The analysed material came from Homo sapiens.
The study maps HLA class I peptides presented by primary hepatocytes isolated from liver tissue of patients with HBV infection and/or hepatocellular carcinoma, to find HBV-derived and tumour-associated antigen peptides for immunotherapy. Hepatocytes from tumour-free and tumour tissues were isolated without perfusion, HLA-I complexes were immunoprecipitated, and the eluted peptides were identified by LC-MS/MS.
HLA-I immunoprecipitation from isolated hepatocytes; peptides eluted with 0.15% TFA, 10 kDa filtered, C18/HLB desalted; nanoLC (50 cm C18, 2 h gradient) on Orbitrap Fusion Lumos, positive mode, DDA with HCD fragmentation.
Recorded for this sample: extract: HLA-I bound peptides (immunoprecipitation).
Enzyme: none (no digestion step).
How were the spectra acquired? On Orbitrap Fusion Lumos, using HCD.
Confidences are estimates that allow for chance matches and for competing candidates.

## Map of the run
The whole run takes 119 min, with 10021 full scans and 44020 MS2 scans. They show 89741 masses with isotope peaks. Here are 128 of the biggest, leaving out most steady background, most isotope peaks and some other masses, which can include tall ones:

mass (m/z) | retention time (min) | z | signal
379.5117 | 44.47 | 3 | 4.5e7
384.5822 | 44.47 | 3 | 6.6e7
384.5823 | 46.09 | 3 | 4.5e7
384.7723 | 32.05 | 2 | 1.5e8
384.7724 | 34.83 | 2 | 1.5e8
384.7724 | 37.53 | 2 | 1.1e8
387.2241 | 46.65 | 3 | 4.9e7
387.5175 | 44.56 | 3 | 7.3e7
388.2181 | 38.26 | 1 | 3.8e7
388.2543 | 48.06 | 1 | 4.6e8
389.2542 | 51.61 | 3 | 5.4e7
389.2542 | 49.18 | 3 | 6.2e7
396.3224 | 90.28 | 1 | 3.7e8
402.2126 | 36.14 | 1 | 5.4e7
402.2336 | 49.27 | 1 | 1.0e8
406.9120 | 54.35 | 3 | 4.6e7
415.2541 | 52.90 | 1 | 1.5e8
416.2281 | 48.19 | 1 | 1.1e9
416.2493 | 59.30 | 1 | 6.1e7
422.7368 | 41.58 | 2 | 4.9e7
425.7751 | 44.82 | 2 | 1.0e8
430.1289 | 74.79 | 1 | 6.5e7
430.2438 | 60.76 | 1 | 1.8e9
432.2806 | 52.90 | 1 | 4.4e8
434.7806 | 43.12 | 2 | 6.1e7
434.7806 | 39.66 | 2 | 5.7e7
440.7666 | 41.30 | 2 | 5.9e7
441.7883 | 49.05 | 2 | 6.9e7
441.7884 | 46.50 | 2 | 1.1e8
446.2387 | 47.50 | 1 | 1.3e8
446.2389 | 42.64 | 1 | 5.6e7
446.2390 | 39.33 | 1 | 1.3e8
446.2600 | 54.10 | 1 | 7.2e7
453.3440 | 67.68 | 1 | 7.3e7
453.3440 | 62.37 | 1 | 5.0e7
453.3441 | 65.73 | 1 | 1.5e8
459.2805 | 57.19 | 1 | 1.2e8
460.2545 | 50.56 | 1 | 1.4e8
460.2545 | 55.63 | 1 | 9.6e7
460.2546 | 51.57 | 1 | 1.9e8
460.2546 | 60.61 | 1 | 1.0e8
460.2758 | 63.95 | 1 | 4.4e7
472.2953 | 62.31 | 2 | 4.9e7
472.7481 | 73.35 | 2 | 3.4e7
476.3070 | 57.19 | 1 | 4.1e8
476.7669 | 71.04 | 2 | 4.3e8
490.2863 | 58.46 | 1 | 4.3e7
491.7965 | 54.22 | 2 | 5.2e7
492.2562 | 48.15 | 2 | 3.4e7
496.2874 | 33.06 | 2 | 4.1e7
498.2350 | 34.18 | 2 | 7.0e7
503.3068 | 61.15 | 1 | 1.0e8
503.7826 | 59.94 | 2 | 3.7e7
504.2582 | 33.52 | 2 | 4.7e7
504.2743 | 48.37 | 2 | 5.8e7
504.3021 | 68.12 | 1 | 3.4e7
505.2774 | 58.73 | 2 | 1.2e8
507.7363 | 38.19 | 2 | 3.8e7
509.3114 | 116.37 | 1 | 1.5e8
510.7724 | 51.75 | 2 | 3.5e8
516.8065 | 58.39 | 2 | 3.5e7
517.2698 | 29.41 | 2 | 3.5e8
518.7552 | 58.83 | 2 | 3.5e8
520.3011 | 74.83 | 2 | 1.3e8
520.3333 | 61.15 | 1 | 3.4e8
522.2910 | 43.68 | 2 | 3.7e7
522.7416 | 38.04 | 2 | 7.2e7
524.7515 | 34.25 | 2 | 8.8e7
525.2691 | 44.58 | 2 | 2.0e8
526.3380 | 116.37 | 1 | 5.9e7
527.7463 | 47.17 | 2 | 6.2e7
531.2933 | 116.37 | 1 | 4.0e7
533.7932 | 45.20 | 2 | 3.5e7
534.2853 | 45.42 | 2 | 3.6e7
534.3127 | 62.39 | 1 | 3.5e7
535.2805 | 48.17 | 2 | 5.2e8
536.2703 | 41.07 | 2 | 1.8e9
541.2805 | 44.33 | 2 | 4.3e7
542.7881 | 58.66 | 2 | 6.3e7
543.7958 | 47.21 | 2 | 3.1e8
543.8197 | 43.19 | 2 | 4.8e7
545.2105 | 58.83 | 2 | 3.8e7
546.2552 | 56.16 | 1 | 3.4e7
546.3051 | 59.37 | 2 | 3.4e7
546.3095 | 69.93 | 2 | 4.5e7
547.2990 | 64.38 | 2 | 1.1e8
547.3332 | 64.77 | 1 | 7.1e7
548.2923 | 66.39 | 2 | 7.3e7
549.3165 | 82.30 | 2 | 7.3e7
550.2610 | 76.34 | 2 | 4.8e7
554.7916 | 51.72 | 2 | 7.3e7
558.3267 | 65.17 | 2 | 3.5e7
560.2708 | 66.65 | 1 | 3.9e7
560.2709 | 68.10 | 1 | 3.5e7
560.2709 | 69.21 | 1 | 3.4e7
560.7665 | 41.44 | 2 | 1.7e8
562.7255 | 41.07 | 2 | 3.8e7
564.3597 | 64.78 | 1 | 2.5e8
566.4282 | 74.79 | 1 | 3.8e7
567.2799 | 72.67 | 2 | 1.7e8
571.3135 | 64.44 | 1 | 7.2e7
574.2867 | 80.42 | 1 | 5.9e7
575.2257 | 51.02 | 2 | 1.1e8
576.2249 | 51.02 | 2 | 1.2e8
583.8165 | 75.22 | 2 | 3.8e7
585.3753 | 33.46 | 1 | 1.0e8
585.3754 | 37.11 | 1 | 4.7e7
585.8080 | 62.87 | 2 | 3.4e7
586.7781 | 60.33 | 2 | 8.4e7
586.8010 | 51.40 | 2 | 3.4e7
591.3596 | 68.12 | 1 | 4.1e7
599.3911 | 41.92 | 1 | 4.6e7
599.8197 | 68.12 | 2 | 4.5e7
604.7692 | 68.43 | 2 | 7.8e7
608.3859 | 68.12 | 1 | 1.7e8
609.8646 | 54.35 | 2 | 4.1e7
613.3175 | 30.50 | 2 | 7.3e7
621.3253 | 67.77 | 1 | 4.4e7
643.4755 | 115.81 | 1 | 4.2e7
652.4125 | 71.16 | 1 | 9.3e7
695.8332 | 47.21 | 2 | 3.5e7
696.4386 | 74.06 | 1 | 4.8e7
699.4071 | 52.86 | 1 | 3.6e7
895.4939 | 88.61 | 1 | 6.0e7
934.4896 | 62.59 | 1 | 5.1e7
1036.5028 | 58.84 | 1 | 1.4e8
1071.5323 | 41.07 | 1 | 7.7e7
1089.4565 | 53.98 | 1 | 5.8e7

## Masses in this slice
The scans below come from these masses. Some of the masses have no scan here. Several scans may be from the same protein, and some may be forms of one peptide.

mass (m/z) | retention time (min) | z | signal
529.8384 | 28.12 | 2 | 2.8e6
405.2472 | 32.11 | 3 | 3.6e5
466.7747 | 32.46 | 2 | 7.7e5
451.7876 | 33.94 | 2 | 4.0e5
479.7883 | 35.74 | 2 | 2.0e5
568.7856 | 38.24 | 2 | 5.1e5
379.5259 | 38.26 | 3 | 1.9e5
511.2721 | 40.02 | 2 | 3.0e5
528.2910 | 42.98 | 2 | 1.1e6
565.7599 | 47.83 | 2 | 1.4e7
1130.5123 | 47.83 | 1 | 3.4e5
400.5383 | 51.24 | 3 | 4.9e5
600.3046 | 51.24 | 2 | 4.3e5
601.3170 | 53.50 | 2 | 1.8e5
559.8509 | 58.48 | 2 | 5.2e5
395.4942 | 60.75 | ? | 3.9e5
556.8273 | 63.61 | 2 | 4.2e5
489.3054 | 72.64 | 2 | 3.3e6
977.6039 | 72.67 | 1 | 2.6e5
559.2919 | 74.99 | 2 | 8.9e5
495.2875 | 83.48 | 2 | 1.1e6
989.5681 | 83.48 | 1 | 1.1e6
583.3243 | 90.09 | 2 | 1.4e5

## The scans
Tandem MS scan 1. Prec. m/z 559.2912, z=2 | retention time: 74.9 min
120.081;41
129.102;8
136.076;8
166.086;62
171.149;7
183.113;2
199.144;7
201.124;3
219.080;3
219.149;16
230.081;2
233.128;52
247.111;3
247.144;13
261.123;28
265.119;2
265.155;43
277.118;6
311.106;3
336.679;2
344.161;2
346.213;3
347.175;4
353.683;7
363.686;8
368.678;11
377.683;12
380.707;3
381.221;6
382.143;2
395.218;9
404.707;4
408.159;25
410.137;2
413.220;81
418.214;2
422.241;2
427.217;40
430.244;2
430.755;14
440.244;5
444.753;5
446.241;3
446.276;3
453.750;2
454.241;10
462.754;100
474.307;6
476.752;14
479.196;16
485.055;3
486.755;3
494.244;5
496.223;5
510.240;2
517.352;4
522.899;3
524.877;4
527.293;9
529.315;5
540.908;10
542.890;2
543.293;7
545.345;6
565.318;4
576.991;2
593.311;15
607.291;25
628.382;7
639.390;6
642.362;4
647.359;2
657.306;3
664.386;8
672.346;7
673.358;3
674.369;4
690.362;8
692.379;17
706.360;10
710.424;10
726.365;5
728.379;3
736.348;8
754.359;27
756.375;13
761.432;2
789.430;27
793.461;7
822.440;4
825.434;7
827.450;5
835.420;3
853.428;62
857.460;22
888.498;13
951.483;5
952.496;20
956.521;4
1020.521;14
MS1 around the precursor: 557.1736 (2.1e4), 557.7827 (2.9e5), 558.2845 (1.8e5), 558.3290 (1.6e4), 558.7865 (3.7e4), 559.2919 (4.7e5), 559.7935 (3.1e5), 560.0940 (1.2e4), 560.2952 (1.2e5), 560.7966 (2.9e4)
Annotated peaks:
- 166.086: y1
- 265.155: y2
- 639.390: y5
- 710.424: y6
- 857.460: y7
- 1020.521: y8
- 261.123: b2
- 408.159: b3
- 479.196: b4
- 607.291: b5
- 754.359: b6
- 377.683: b6²⁺
- 853.428: b7
- 427.217: b7²⁺
- 952.496: b8
- 476.752: b8²⁺
- 247.144: y2-H2O
- 346.213: y3-H2O
- 793.461: y7-CH4SO
- 956.521: y8-CH4SO
- 344.161: b3-CH4SO
- 543.293: b5-CH4SO
- 690.362: b6-CH4SO
- 736.348: b6-H2O
- 368.678: b6-H2O²⁺
- 789.430: b7-CH4SO
- 835.420: b7-H2O
- 418.214: b7-H2O²⁺
- 888.498: b8-CH4SO
- 233.128: a2
- 726.365: a6
- 825.434: a7
- 527.293: prec-CH4SO²⁺
- 171.149: internal VV-CO
- 199.144: internal VV
- 219.080: internal M[Oxidation]A
- 311.106: internal YM[Oxidation]
- 347.175: internal M[Oxidation]AK
- 382.143: internal YM[Oxidation]A
- 446.276: internal AKFV
- 474.307: internal KFVV
- 494.244: internal M[Oxidation]AKF
- 510.240: internal YM[Oxidation]AK
- 120.081: F immonium
- 136.076: Y immonium
Assignment: PYM[Oxidation]AKFVVF
Confidence in the match: 0.99
Source protein: Ankyrin-3 (ANK3, Q12955) (or a close relative)

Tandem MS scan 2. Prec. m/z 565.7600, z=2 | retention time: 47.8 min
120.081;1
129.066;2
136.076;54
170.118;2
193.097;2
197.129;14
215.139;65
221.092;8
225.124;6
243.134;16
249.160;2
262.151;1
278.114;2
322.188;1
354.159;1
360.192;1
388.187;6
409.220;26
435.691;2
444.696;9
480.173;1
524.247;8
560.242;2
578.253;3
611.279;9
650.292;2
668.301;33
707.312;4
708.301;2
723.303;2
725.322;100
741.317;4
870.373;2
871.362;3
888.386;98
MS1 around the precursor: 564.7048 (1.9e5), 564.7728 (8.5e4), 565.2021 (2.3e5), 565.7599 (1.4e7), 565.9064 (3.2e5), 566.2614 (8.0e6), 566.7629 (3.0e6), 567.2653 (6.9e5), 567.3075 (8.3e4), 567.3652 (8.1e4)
Annotated peaks:
- 322.188: y2
- 409.220: y3
- 524.247: y4
- 611.279: y5
- 668.301: y6
- 725.322: y7
- 888.386: y8
- 444.696: y8²⁺
- 243.134: b2
- 650.292: y6-H2O
- 707.312: y7-H2O
- 708.301: y7-NH3
- 354.159: y7-H2O²⁺
- 870.373: y8-H2O
- 871.362: y8-NH3
- 435.691: y8-H2O²⁺
- 225.124: b2-H2O
- 388.187: b3-H2O
- 215.139: a2
- 193.097: internal YG-CO
- 221.092: internal YG
- 278.114: internal YGG
- 120.081: F immonium
- 136.076: Y immonium
Assignment: EIYGGSDSRF
Confidence in the match: 0.99
Source protein: Splicing factor 3B subunit 1 (SF3B1, O75533)

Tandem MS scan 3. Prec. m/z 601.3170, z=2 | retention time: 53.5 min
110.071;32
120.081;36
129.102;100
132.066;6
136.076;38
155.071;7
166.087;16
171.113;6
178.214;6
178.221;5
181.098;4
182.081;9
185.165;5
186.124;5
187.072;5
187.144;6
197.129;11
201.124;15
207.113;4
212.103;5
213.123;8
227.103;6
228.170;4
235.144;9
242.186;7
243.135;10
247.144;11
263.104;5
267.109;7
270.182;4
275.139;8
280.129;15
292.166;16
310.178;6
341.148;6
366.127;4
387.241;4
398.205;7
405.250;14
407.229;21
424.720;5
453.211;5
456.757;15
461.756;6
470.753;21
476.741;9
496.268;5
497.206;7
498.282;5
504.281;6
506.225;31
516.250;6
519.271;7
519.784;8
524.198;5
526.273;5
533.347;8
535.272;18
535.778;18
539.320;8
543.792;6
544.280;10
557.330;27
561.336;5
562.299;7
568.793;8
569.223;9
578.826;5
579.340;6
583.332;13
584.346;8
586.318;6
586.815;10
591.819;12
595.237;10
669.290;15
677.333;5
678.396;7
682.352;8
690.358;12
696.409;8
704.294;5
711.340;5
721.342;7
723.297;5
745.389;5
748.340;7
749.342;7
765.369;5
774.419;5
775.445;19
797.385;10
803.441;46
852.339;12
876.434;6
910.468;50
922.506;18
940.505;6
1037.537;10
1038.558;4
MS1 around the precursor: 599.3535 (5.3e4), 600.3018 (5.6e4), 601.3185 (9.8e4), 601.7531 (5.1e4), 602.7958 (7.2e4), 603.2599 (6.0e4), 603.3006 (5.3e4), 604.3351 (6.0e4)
Annotated peaks:
- 166.087: y1
- 280.129: y2
- 506.225: y4
- 669.290: y5
- 797.385: y6
- 910.468: y7
- 1038.558: y8
- 519.784: y8²⁺
- 292.166: b2
- 405.250: b3
- 533.347: b4
- 696.409: b5
- 922.506: b7
- 461.756: b7²⁺
- 263.104: y2-NH3
- 275.139: b2-NH3
- 387.241: b3-H2O
- 678.396: b5-H2O
- 775.445: b6-H2O
- 341.148: internal PEN
- 120.081: F immonium
- 136.076: Y immonium
Assignment: YKIKYPENF
Confidence in the match: 0.99
Source protein: Serine/threonine-protein phosphatase PP1-beta catalytic subunit (PPP1CB, P62140) (or a close relative)

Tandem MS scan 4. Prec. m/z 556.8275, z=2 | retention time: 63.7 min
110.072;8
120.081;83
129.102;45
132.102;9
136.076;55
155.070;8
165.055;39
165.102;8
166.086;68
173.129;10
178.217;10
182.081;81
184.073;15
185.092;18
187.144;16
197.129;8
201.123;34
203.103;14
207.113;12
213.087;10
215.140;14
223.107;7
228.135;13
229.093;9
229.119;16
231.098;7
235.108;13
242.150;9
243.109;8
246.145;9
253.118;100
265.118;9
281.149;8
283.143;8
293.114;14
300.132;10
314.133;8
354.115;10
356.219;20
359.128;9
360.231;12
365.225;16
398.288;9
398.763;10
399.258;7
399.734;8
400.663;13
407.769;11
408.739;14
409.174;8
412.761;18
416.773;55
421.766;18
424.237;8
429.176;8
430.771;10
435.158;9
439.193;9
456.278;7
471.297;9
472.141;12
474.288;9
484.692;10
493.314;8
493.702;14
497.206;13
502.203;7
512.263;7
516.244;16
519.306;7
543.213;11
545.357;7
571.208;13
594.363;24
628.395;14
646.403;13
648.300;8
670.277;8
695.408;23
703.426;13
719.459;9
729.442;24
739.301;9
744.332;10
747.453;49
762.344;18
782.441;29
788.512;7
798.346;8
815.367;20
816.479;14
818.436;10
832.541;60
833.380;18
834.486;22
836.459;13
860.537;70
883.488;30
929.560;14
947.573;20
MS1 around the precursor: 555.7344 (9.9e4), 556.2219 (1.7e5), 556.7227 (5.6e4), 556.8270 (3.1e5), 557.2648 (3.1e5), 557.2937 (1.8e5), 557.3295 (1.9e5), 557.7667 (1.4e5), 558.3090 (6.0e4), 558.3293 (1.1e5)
Annotated peaks:
- 166.086: y1
- 253.118: y2
- 398.288: b3
- 545.357: b4
- 646.403: b5
- 747.453: b6
- 860.537: b7
- 430.771: b7²⁺
- 947.573: b8
- 474.288: b8²⁺
- 235.108: y2-H2O
- 628.395: b5-H2O
- 729.442: b6-H2O
- 365.225: b6-H2O²⁺
- 421.766: b7-H2O²⁺
- 929.560: b8-H2O
- 719.459: a6
- 832.541: a7
- 120.081: F immonium
Assignment: RKIFTTISF
Confidence in the match: 0.99
Source protein: Cystic fibrosis transmembrane conductance regulator (CFTR, P13569)

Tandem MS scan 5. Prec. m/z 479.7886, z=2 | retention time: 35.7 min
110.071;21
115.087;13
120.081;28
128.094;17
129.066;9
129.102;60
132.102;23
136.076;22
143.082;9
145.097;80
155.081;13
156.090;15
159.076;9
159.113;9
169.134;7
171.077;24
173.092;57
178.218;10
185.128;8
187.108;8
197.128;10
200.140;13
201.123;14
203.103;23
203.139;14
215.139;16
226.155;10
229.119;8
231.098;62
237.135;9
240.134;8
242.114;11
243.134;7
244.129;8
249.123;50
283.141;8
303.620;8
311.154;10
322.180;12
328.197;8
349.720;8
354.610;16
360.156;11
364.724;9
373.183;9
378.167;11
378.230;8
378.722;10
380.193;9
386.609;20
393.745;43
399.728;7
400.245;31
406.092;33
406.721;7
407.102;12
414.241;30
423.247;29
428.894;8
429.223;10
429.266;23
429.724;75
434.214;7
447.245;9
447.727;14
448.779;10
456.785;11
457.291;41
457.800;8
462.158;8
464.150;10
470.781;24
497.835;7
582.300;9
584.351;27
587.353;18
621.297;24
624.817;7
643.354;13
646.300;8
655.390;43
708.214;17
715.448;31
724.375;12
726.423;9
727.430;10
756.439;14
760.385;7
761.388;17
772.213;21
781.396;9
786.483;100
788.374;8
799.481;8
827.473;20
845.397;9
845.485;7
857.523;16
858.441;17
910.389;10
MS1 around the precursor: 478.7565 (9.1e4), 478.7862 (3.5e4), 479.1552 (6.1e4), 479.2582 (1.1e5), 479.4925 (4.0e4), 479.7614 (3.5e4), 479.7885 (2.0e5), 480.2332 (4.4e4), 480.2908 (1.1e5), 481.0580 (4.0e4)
Annotated peaks:
- 132.102: y1
- 203.139: y2
- 587.353: y5
- 715.448: y6
- 786.483: y7
- 393.745: y7²⁺
- 857.523: y8
- 429.266: y8²⁺
- 173.092: b2
- 244.129: b3
- 643.354: b6
- 322.180: b6²⁺
- 756.439: b7
- 378.722: b7²⁺
- 827.473: b8
- 414.241: b8²⁺
- 185.128: y2-H2O
- 155.081: b2-H2O
- 145.097: a2
- 799.481: a8
- 470.781: prec-H2O²⁺
Assignment: TAAKRDLAL
Confidence in the match: 0.99
Source protein: Sister chromatid cohesion protein PDS5 homolog A (PDS5A, Q29RF7)

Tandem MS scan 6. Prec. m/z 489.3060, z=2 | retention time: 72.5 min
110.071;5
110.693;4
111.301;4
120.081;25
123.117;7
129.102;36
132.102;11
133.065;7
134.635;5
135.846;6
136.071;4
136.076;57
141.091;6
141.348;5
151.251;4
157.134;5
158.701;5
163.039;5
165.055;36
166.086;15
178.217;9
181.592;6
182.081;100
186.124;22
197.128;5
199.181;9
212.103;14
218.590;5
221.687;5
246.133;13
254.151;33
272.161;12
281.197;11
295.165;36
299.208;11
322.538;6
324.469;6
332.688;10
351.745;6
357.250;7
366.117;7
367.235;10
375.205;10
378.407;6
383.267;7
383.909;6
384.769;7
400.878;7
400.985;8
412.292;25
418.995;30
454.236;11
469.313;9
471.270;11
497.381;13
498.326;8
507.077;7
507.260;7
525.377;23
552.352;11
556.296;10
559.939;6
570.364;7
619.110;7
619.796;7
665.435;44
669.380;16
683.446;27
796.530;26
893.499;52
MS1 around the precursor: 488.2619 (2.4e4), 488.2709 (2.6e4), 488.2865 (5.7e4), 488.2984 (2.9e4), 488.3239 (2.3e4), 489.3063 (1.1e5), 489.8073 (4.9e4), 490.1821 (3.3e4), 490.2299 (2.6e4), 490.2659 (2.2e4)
Annotated peaks:
- 182.081: y1
- 295.165: y2
- 186.124: b2
- 299.208: b3
- 412.292: b4
- 525.377: b5
- 683.446: b7
- 796.530: b8
- 281.197: b3-H2O
- 665.435: b7-H2O
- 497.381: a5
- 254.151: internal IGT-H2O
- 272.161: internal IGT
- 136.076: Y immonium
Assignment: GKLLIGTLY
Confidence in the match: 0.99
Source protein: Serum paraoxonase/arylesterase 2 (PON2, Q15165)

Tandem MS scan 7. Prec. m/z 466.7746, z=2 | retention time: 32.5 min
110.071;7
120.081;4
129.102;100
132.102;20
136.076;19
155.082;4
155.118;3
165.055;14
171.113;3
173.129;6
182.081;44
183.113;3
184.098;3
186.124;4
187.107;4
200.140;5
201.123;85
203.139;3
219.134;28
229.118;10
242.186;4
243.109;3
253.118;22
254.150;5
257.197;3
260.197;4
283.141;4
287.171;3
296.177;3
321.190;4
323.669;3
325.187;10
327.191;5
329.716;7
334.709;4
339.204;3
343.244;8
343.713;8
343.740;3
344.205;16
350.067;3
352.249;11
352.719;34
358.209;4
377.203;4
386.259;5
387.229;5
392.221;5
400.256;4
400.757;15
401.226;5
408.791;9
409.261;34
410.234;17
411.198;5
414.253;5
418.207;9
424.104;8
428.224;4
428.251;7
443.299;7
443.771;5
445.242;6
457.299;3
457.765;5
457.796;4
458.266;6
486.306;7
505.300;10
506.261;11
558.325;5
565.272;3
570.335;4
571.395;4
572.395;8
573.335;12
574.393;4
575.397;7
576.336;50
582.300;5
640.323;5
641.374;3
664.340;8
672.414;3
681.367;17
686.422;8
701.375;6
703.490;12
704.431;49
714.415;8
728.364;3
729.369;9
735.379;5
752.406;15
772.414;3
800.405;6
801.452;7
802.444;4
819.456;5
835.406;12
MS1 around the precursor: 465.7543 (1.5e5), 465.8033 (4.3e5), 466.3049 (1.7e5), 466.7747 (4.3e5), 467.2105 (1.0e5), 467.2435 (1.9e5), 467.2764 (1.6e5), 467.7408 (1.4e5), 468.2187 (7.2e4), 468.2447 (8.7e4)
Annotated peaks:
- 132.102: y1
- 219.134: y2
- 377.203: y4
- 505.300: y5
- 576.336: y6
- 704.431: y7
- 352.719: y7²⁺
- 409.261: y8²⁺
- 229.118: b2
- 428.251: b4
- 714.415: b7
- 801.452: b8
- 401.226: b8²⁺
- 558.325: y6-H2O
- 686.422: y7-H2O
- 343.713: y7-H2O²⁺
- 344.205: y7-NH3²⁺
- 400.256: y8-H2O²⁺
- 339.204: b3-H2O
- 392.221: b8-H2O²⁺
- 201.123: a2
- 457.765: prec-H2O²⁺
- 458.266: prec-NH3²⁺
- 200.140: internal KA
- 242.186: internal LK
- 287.171: internal AKS
- 358.209: internal AKSA
Assignment: DLKAKSASI
Confidence in the match: 0.95
Source protein: Utrophin (UTRN, P46939)

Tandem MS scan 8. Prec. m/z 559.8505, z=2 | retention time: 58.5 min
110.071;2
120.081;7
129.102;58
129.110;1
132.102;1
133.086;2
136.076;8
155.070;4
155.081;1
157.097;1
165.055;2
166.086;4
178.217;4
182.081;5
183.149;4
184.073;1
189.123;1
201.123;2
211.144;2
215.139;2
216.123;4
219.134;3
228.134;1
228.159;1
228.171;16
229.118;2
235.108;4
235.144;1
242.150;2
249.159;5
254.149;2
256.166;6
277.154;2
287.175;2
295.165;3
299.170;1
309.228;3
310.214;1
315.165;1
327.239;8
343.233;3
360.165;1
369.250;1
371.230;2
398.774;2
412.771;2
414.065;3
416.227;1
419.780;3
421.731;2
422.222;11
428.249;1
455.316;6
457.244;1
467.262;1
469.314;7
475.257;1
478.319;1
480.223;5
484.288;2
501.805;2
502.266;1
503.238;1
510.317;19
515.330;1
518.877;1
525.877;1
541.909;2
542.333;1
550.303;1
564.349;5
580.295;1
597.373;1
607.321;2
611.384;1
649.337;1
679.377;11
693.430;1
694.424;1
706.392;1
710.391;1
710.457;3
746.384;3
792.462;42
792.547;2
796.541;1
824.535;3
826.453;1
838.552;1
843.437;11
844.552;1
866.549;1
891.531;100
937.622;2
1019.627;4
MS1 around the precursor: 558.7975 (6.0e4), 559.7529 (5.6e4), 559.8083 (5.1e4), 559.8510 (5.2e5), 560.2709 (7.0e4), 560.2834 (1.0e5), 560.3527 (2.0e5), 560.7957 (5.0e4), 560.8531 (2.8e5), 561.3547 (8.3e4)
Annotated peaks:
- 182.081: y1
- 295.165: y2
- 564.349: y4
- 679.377: y5
- 792.462: y6
- 891.531: y7
- 1019.627: y8
- 510.317: y8²⁺
- 228.171: b2
- 327.239: b3
- 824.535: b7
- 412.771: b7²⁺
- 937.622: b8
- 469.314: b8²⁺
- 277.154: y2-H2O
- 501.805: y8-NH3²⁺
- 211.144: b2-NH3
- 309.228: b3-H2O
- 310.214: b3-NH3
- 694.424: b6-NH3
- 796.541: a7
- 201.123: internal ID-CO
- 229.118: internal ID
- 484.288: internal VIDR
- 136.076: Y immonium
Assignment: VKVIDRILY
Confidence in the match: 0.99
Source protein: Splicing factor 3B subunit 1 (SF3B1, O75533)

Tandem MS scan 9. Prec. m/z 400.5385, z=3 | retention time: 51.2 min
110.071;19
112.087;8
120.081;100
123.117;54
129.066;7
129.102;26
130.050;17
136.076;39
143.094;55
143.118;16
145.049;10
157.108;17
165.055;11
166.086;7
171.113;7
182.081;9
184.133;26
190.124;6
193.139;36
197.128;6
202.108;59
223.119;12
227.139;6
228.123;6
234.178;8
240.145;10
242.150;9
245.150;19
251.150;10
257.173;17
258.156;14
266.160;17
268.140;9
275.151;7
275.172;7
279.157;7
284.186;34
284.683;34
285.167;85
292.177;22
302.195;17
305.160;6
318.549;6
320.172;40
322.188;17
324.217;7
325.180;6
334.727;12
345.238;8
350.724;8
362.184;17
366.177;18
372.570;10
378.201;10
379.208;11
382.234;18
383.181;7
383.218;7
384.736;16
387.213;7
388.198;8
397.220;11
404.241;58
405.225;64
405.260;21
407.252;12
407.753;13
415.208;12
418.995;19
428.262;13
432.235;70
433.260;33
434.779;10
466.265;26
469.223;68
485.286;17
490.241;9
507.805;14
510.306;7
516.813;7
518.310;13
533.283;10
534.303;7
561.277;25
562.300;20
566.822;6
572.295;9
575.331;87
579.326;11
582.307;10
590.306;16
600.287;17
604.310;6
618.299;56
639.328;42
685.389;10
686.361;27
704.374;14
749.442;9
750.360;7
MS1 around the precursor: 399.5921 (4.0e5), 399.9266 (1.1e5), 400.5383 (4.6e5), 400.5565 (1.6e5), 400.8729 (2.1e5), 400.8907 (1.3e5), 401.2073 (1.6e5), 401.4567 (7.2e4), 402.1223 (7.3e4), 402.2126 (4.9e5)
Annotated peaks:
- 166.086: y1
- 322.188: y2
- 469.223: y3
- 582.307: y4
- 639.328: y5
- 320.172: y5²⁺
- 285.167: b2
- 432.235: b3
- 561.277: b4
- 618.299: b5
- 305.160: y2-NH3
- 405.225: y3-CH4SO
- 518.310: y4-CH4SO
- 575.331: y5-CH4SO
- 704.374: y6-CH4SO
- 750.360: y6-H2O
- 268.140: b2-NH3
- 415.208: b3-NH3
- 600.287: b5-H2O
- 257.173: a2
- 404.241: a3
- 533.283: a4
- 590.306: a5
- 112.087: R-NH3 immonium
- 120.081: F immonium
Assignment: RQFEGLM[Oxidation]RF
Confidence in the match: 0.99
Source protein: Two pore channel protein 1 (TPCN1, Q9ULQ1)

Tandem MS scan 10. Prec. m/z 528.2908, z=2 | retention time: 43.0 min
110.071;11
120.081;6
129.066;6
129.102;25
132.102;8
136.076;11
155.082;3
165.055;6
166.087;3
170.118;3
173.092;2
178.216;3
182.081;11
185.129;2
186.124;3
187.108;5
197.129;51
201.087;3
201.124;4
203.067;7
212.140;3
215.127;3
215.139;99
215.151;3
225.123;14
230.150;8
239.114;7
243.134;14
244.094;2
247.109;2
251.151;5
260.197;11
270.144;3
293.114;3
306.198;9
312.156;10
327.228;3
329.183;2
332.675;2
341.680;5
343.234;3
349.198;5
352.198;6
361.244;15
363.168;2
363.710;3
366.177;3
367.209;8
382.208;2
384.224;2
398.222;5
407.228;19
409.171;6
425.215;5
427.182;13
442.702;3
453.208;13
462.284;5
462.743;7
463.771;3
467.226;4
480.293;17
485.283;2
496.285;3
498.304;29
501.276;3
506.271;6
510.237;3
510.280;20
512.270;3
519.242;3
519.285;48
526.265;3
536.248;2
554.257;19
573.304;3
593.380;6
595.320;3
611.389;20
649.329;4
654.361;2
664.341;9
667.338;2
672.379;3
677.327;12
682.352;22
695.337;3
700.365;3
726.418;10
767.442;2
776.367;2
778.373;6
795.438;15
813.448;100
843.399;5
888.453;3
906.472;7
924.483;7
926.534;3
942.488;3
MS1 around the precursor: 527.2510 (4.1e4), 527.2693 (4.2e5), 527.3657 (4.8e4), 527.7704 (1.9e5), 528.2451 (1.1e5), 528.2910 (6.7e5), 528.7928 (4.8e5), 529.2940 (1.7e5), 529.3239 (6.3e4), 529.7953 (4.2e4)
Annotated peaks:
- 132.102: y1
- 260.197: y2
- 361.244: y3
- 498.304: y4
- 611.389: y5
- 306.198: y5²⁺
- 726.418: y6
- 363.710: y6²⁺
- 813.448: y7
- 407.228: y7²⁺
- 926.534: y8
- 463.771: y8²⁺
- 243.134: b2
- 695.337: b6
- 924.483: b8
- 462.743: b8²⁺
- 343.234: y3-H2O
- 480.293: y4-H2O
- 593.380: y5-H2O
- 795.438: y7-H2O
- 398.222: y7-H2O²⁺
- 225.123: b2-H2O
- 312.156: b3-H2O
- 427.182: b4-H2O
- 677.327: b6-H2O
- 778.373: b7-H2O
- 906.472: b8-H2O
- 215.139: a2
- 667.338: a6
- 519.285: prec-H2O²⁺
- 201.124: internal IS
- 203.067: internal SD
- 212.140: internal TK-H2O
- 230.150: internal TK
- 239.114: internal HT
- 251.151: internal IH
- 349.198: internal HTK-H2O
- 352.198: internal IHT
- 366.177: internal DIH
- 367.209: internal HTK
- 453.208: internal SDIH
- 467.226: internal DIHT
- 110.071: H immonium
Assignment: EISDIHTKL
Confidence in the match: 0.99
Source protein: Serine/threonine-protein kinase TBK1 (TBK1, Q9UHD2)

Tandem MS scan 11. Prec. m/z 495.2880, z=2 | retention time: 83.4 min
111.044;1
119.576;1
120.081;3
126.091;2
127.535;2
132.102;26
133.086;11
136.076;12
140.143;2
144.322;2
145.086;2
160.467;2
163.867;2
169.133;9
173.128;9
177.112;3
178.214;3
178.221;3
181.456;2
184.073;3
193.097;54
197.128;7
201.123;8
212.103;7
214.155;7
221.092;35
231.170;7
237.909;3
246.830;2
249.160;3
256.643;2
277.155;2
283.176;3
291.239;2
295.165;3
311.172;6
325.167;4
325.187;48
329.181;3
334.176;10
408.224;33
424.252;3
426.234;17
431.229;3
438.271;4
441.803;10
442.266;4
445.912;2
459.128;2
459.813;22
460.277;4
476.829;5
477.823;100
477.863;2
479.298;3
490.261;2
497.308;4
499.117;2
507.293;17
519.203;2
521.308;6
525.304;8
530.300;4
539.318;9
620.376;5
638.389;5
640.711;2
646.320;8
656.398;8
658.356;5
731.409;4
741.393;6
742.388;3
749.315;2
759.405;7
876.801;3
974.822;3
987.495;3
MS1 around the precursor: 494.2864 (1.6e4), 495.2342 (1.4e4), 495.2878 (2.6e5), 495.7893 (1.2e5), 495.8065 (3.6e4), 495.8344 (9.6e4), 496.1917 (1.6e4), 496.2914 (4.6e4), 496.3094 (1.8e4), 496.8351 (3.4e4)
Annotated peaks:
- 132.102: y1
- 231.170: y2
- 460.277: y4
- 656.398: y6
- 221.092: b2
- 334.176: b3
- 431.229: b4
- 530.300: b5
- 658.356: b6
- 759.405: b7
- 442.266: y4-H2O
- 638.389: y6-H2O
- 741.393: b7-H2O
- 193.097: a2
- 731.409: a7
- 311.172: internal VQT-H2O
- 325.187: internal PVQ
- 329.181: internal VQT
- 426.234: internal PVQT
- 438.271: internal LPVQ
- 525.304: internal PVQTV
- 136.076: Y immonium
Assignment: GYLPVQTVL
Confidence in the match: 0.99
Source protein: Utrophin (UTRN, P46939) (or a close relative)

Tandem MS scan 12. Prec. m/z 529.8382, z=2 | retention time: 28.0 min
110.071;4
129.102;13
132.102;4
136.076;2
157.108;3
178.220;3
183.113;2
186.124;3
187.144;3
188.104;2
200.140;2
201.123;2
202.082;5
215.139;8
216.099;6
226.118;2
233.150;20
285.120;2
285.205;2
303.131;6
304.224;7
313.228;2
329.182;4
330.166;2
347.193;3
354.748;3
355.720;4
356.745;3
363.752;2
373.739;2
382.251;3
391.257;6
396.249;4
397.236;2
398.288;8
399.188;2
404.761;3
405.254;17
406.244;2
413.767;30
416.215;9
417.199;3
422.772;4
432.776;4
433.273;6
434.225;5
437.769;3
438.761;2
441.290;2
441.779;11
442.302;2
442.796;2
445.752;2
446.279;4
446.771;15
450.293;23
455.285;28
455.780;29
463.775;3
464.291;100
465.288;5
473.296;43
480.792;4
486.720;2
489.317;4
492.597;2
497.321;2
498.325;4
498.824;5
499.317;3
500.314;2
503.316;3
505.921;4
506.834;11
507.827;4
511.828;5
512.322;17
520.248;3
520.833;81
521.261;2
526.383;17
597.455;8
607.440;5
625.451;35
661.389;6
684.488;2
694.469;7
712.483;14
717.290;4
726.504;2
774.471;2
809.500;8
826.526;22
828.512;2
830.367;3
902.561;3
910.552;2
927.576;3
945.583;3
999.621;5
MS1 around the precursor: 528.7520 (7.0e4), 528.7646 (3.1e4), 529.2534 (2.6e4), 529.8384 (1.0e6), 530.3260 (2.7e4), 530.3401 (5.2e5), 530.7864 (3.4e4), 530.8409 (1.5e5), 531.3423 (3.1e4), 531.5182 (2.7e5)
Annotated peaks:
- 132.102: y1
- 233.150: y2
- 347.193: y3
- 434.225: y4
- 661.389: y6
- 774.471: y7
- 902.561: y8
- 285.205: b2
- 398.288: b3
- 526.383: b4
- 625.451: b5
- 313.228: b5²⁺
- 712.483: b6
- 356.745: b6²⁺
- 826.526: b7
- 413.767: b7²⁺
- 927.576: b8
- 464.291: b8²⁺
- 215.139: y2-H2O
- 329.182: y3-H2O
- 330.166: y3-NH3
- 416.215: y4-H2O
- 417.199: y4-NH3
- 607.440: b5-H2O
- 304.224: b5-H2O²⁺
- 694.469: b6-H2O
- 809.500: b7-NH3
- 404.761: b7-H2O²⁺
- 405.254: b7-NH3²⁺
- 910.552: b8-NH3
- 455.285: b8-H2O²⁺
- 455.780: b8-NH3²⁺
- 597.455: a5
- 684.488: a6
- 520.833: prec-H2O²⁺
- 188.104: internal NT-CO
- 202.082: internal SN
- 216.099: internal NT
- 285.120: internal SNT-H2O
- 303.131: internal SNT
Assignment: RKIKVSNTL
Confidence in the match: 0.99
Source protein: V-type proton ATPase subunit E 1 (ATP6V1E1, P36543)

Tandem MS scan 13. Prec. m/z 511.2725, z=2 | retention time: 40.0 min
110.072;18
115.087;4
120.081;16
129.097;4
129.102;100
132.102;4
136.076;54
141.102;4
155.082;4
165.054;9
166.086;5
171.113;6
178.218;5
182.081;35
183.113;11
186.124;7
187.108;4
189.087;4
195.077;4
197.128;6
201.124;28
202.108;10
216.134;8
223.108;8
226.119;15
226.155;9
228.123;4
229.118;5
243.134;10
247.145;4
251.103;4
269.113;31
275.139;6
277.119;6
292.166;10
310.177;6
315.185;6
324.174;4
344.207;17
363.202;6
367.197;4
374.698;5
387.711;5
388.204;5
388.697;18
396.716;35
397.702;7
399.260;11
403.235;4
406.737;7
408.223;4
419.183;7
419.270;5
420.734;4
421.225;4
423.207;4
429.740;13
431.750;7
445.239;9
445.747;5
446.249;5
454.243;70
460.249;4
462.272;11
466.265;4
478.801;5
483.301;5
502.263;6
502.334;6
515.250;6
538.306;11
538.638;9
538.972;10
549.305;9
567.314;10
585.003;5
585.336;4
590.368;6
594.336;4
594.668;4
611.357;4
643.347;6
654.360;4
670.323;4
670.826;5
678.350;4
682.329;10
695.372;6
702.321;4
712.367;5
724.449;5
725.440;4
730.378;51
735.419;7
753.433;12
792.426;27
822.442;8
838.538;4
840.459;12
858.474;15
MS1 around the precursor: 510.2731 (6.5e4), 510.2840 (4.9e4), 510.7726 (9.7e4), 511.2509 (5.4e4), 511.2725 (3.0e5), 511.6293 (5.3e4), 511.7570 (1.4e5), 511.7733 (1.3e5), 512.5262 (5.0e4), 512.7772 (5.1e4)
Annotated peaks:
- 182.081: y1
- 269.113: y2
- 515.250: y4
- 643.347: y5
- 730.378: y6
- 858.474: y7
- 429.740: y7²⁺
- 292.166: b2
- 654.360: b5
- 753.433: b6
- 840.459: b7
- 420.734: b7²⁺
- 251.103: y2-H2O
- 712.367: y6-H2O
- 421.225: y7-NH3²⁺
- 275.139: b2-NH3
- 735.419: b6-H2O
- 502.263: prec-H2O²⁺
- 363.202: internal SKF
- 462.272: internal SKFV
- 120.081: F immonium
- 136.076: Y immonium
Assignment: YKSKFVSY
Confidence in the match: 0.99
Source protein: Polyprenal reductase (SRD5A3, Q9H8P0)
Likely also present: EVPQTVGKY/2 at m/z 510.77, with b2 229.118, y2 310.177, y3 367.197, y4 466.265, y5 567.314, y6 695.372, y7 792.426

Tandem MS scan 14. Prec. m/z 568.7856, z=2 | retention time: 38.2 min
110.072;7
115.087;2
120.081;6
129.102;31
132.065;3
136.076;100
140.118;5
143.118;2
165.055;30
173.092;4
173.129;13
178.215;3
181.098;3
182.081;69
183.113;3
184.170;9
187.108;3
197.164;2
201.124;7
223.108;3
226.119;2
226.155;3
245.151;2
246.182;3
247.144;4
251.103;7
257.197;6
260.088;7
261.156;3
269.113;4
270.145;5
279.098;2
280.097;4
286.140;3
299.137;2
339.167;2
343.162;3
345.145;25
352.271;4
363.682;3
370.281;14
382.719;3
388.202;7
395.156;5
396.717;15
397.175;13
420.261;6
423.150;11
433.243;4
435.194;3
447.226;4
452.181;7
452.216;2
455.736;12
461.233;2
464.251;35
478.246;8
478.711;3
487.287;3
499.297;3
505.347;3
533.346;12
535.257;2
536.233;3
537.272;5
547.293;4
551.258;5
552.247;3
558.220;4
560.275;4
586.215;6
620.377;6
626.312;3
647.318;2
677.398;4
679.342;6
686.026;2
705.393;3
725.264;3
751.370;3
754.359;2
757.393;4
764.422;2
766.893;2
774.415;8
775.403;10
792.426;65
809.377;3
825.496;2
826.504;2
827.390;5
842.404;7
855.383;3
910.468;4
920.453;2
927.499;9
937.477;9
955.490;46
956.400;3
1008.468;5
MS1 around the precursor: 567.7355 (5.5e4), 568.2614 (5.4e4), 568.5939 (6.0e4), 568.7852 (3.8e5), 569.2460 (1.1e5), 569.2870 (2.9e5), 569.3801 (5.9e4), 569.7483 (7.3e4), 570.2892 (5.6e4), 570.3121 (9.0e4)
Annotated peaks:
- 182.081: y1
- 345.145: y2
- 1008.468: y8
- 257.197: b2
- 370.281: b3
- 533.346: b4
- 620.377: b5
- 677.398: b6
- 792.426: b7
- 396.717: b7²⁺
- 955.490: b8
- 478.246: b8²⁺
- 586.215: y5-H2O
- 352.271: b3-H2O
- 774.415: b7-H2O
- 775.403: b7-NH3
- 388.202: b7-NH3²⁺
- 937.477: b8-H2O
- 505.347: a4
- 927.499: a8
- 560.275: prec-NH3²⁺
- 223.108: internal YS-CO
- 251.103: internal YS
- 260.088: internal SGD
- 279.098: internal DY
- 423.150: internal YSGD
- 136.076: Y immonium
Assignment: KKIYSGDYY
Confidence in the match: 0.99
Source protein: Tyrosine-protein kinase Mer (MERTK, Q12866)

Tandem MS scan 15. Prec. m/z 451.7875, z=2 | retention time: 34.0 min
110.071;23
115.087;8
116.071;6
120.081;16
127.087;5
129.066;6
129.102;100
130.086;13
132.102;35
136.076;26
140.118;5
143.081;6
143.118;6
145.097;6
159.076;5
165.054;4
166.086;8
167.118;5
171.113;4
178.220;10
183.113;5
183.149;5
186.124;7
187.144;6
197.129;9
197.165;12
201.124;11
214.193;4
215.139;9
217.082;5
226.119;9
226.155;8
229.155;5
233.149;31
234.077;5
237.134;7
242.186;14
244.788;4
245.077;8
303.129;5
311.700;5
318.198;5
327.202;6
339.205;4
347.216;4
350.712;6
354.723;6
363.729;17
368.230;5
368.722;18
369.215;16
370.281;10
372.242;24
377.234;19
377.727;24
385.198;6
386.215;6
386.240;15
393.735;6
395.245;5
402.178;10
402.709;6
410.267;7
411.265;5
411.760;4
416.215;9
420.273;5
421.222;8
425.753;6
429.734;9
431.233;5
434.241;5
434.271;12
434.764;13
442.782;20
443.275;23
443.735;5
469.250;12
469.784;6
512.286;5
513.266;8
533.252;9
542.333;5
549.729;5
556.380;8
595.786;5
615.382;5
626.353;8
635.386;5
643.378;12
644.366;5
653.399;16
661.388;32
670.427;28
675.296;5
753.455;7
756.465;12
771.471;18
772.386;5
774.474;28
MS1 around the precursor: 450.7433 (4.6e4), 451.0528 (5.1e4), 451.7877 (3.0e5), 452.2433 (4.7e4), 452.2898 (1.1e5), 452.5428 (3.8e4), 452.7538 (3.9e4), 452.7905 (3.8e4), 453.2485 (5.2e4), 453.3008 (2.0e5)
Compared with scan 12, this peptide measures about 156.10 Da lighter. Recurring here: scan 12's y1, y2, y6 and y7. Moved by the same mass: that scan's b3 to 242.186 (b2 here), b4 to 370.281 (b3 here), b6 to 556.380 (b5 here), b7 to 670.427 (b6 here), b8 to 771.471 (b7 here).
Annotated peaks:
- 132.102: y1
- 233.149: y2
- 661.388: y6
- 774.474: y7
- 242.186: b2
- 370.281: b3
- 556.380: b5
- 670.427: b6
- 771.471: b7
- 386.240: b7²⁺
- 215.139: y2-H2O
- 416.215: y4-H2O
- 643.378: y6-H2O
- 644.366: y6-NH3
- 756.465: y7-H2O
- 653.399: b6-NH3
- 327.202: b6-NH3²⁺
- 753.455: b7-H2O
- 377.234: b7-H2O²⁺
- 377.727: b7-NH3²⁺
- 214.193: a2
- 442.782: prec-H2O²⁺
- 443.275: prec-NH3²⁺
- 303.129: internal SNT
Assignment: KIKVSNTL
Confidence in the match: 0.99
Source protein: V-type proton ATPase subunit E 1 (ATP6V1E1, P36543)

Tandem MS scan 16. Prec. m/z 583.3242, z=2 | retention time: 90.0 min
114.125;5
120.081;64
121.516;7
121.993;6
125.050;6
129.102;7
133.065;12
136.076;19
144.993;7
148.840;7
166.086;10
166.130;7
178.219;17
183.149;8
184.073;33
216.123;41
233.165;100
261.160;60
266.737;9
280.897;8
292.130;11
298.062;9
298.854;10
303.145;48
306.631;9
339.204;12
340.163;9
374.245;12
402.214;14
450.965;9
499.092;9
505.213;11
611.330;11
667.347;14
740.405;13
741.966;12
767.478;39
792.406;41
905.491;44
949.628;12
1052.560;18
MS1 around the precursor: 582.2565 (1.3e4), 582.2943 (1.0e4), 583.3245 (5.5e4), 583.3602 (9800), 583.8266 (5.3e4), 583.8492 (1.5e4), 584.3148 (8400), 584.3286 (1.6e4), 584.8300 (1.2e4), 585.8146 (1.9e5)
Annotated peaks:
- 166.086: y1
- 303.145: y2
- 402.214: y3
- 792.406: y6
- 905.491: y7
- 1052.560: y8
- 261.160: b2
- 374.245: b3
- 233.165: a2
- 292.130: internal YQ
- 120.081: F immonium
- 136.076: Y immonium
Assignment: IFLYQVVHF
Confidence in the match: 0.99
Source protein: Coagulation factor XI (F11, P03951)

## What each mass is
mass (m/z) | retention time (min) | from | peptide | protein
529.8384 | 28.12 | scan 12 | RKIKVSNTL | ATP6V1E1
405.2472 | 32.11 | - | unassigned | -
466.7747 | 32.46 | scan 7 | DLKAKSASI | UTRN
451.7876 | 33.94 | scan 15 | KIKVSNTL | ATP6V1E1
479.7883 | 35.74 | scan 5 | TAAKRDLAL | PDS5A
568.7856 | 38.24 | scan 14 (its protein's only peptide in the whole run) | KKIYSGDYY | MERTK (rests on one peptide)
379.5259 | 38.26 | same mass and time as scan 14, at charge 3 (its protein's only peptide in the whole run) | KKIYSGDYY | MERTK (rests on one peptide)
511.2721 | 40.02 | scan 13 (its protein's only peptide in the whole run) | YKSKFVSY | SRD5A3 (rests on one peptide)
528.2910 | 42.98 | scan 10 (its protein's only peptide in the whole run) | EISDIHTKL | TBK1 (rests on one peptide)
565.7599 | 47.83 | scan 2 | EIYGGSDSRF | SF3B1
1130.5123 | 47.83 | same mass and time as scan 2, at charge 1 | EIYGGSDSRF | SF3B1
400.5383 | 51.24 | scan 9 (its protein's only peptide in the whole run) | RQFEGLM[Oxidation]RF | TPCN1 (rests on one peptide)
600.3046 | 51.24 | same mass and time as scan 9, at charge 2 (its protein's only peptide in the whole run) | RQFEGLM[Oxidation]RF | TPCN1 (rests on one peptide)
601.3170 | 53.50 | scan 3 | YKIKYPENF | PPP1CB (or a close relative)
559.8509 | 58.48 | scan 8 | VKVIDRILY | SF3B1
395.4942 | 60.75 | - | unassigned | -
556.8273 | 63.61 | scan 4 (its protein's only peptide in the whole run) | RKIFTTISF | CFTR (rests on one peptide)
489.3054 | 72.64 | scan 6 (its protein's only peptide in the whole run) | GKLLIGTLY | PON2 (rests on one peptide)
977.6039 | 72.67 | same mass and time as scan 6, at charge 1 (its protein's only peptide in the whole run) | GKLLIGTLY | PON2 (rests on one peptide)
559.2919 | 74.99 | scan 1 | PYM[Oxidation]AKFVVF | ANK3 (or a close relative)
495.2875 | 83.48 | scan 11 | GYLPVQTVL | UTRN (or a close relative)
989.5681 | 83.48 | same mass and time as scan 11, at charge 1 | GYLPVQTVL | UTRN (or a close relative)
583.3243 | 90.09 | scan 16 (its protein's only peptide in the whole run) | IFLYQVVHF | F11 (rests on one peptide)

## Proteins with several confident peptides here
- Scans 2 and 8: 2 peptides of Splicing factor 3B subunit 1 (SF3B1, O75533). These scans cover residues 42-51 and 553-561 of its 1304 residues.
- Scans 7 and 11: 2 peptides of Utrophin (UTRN, P46939). These scans cover residues 2542-2550 and 3150-3158 of its 3433 residues. 1 of the peptides could also come from a close relative.
- Scans 12 and 15: 2 peptides of V-type proton ATPase subunit E 1 (ATP6V1E1, P36543). These scans cover residues 188-196 of its 226 residues.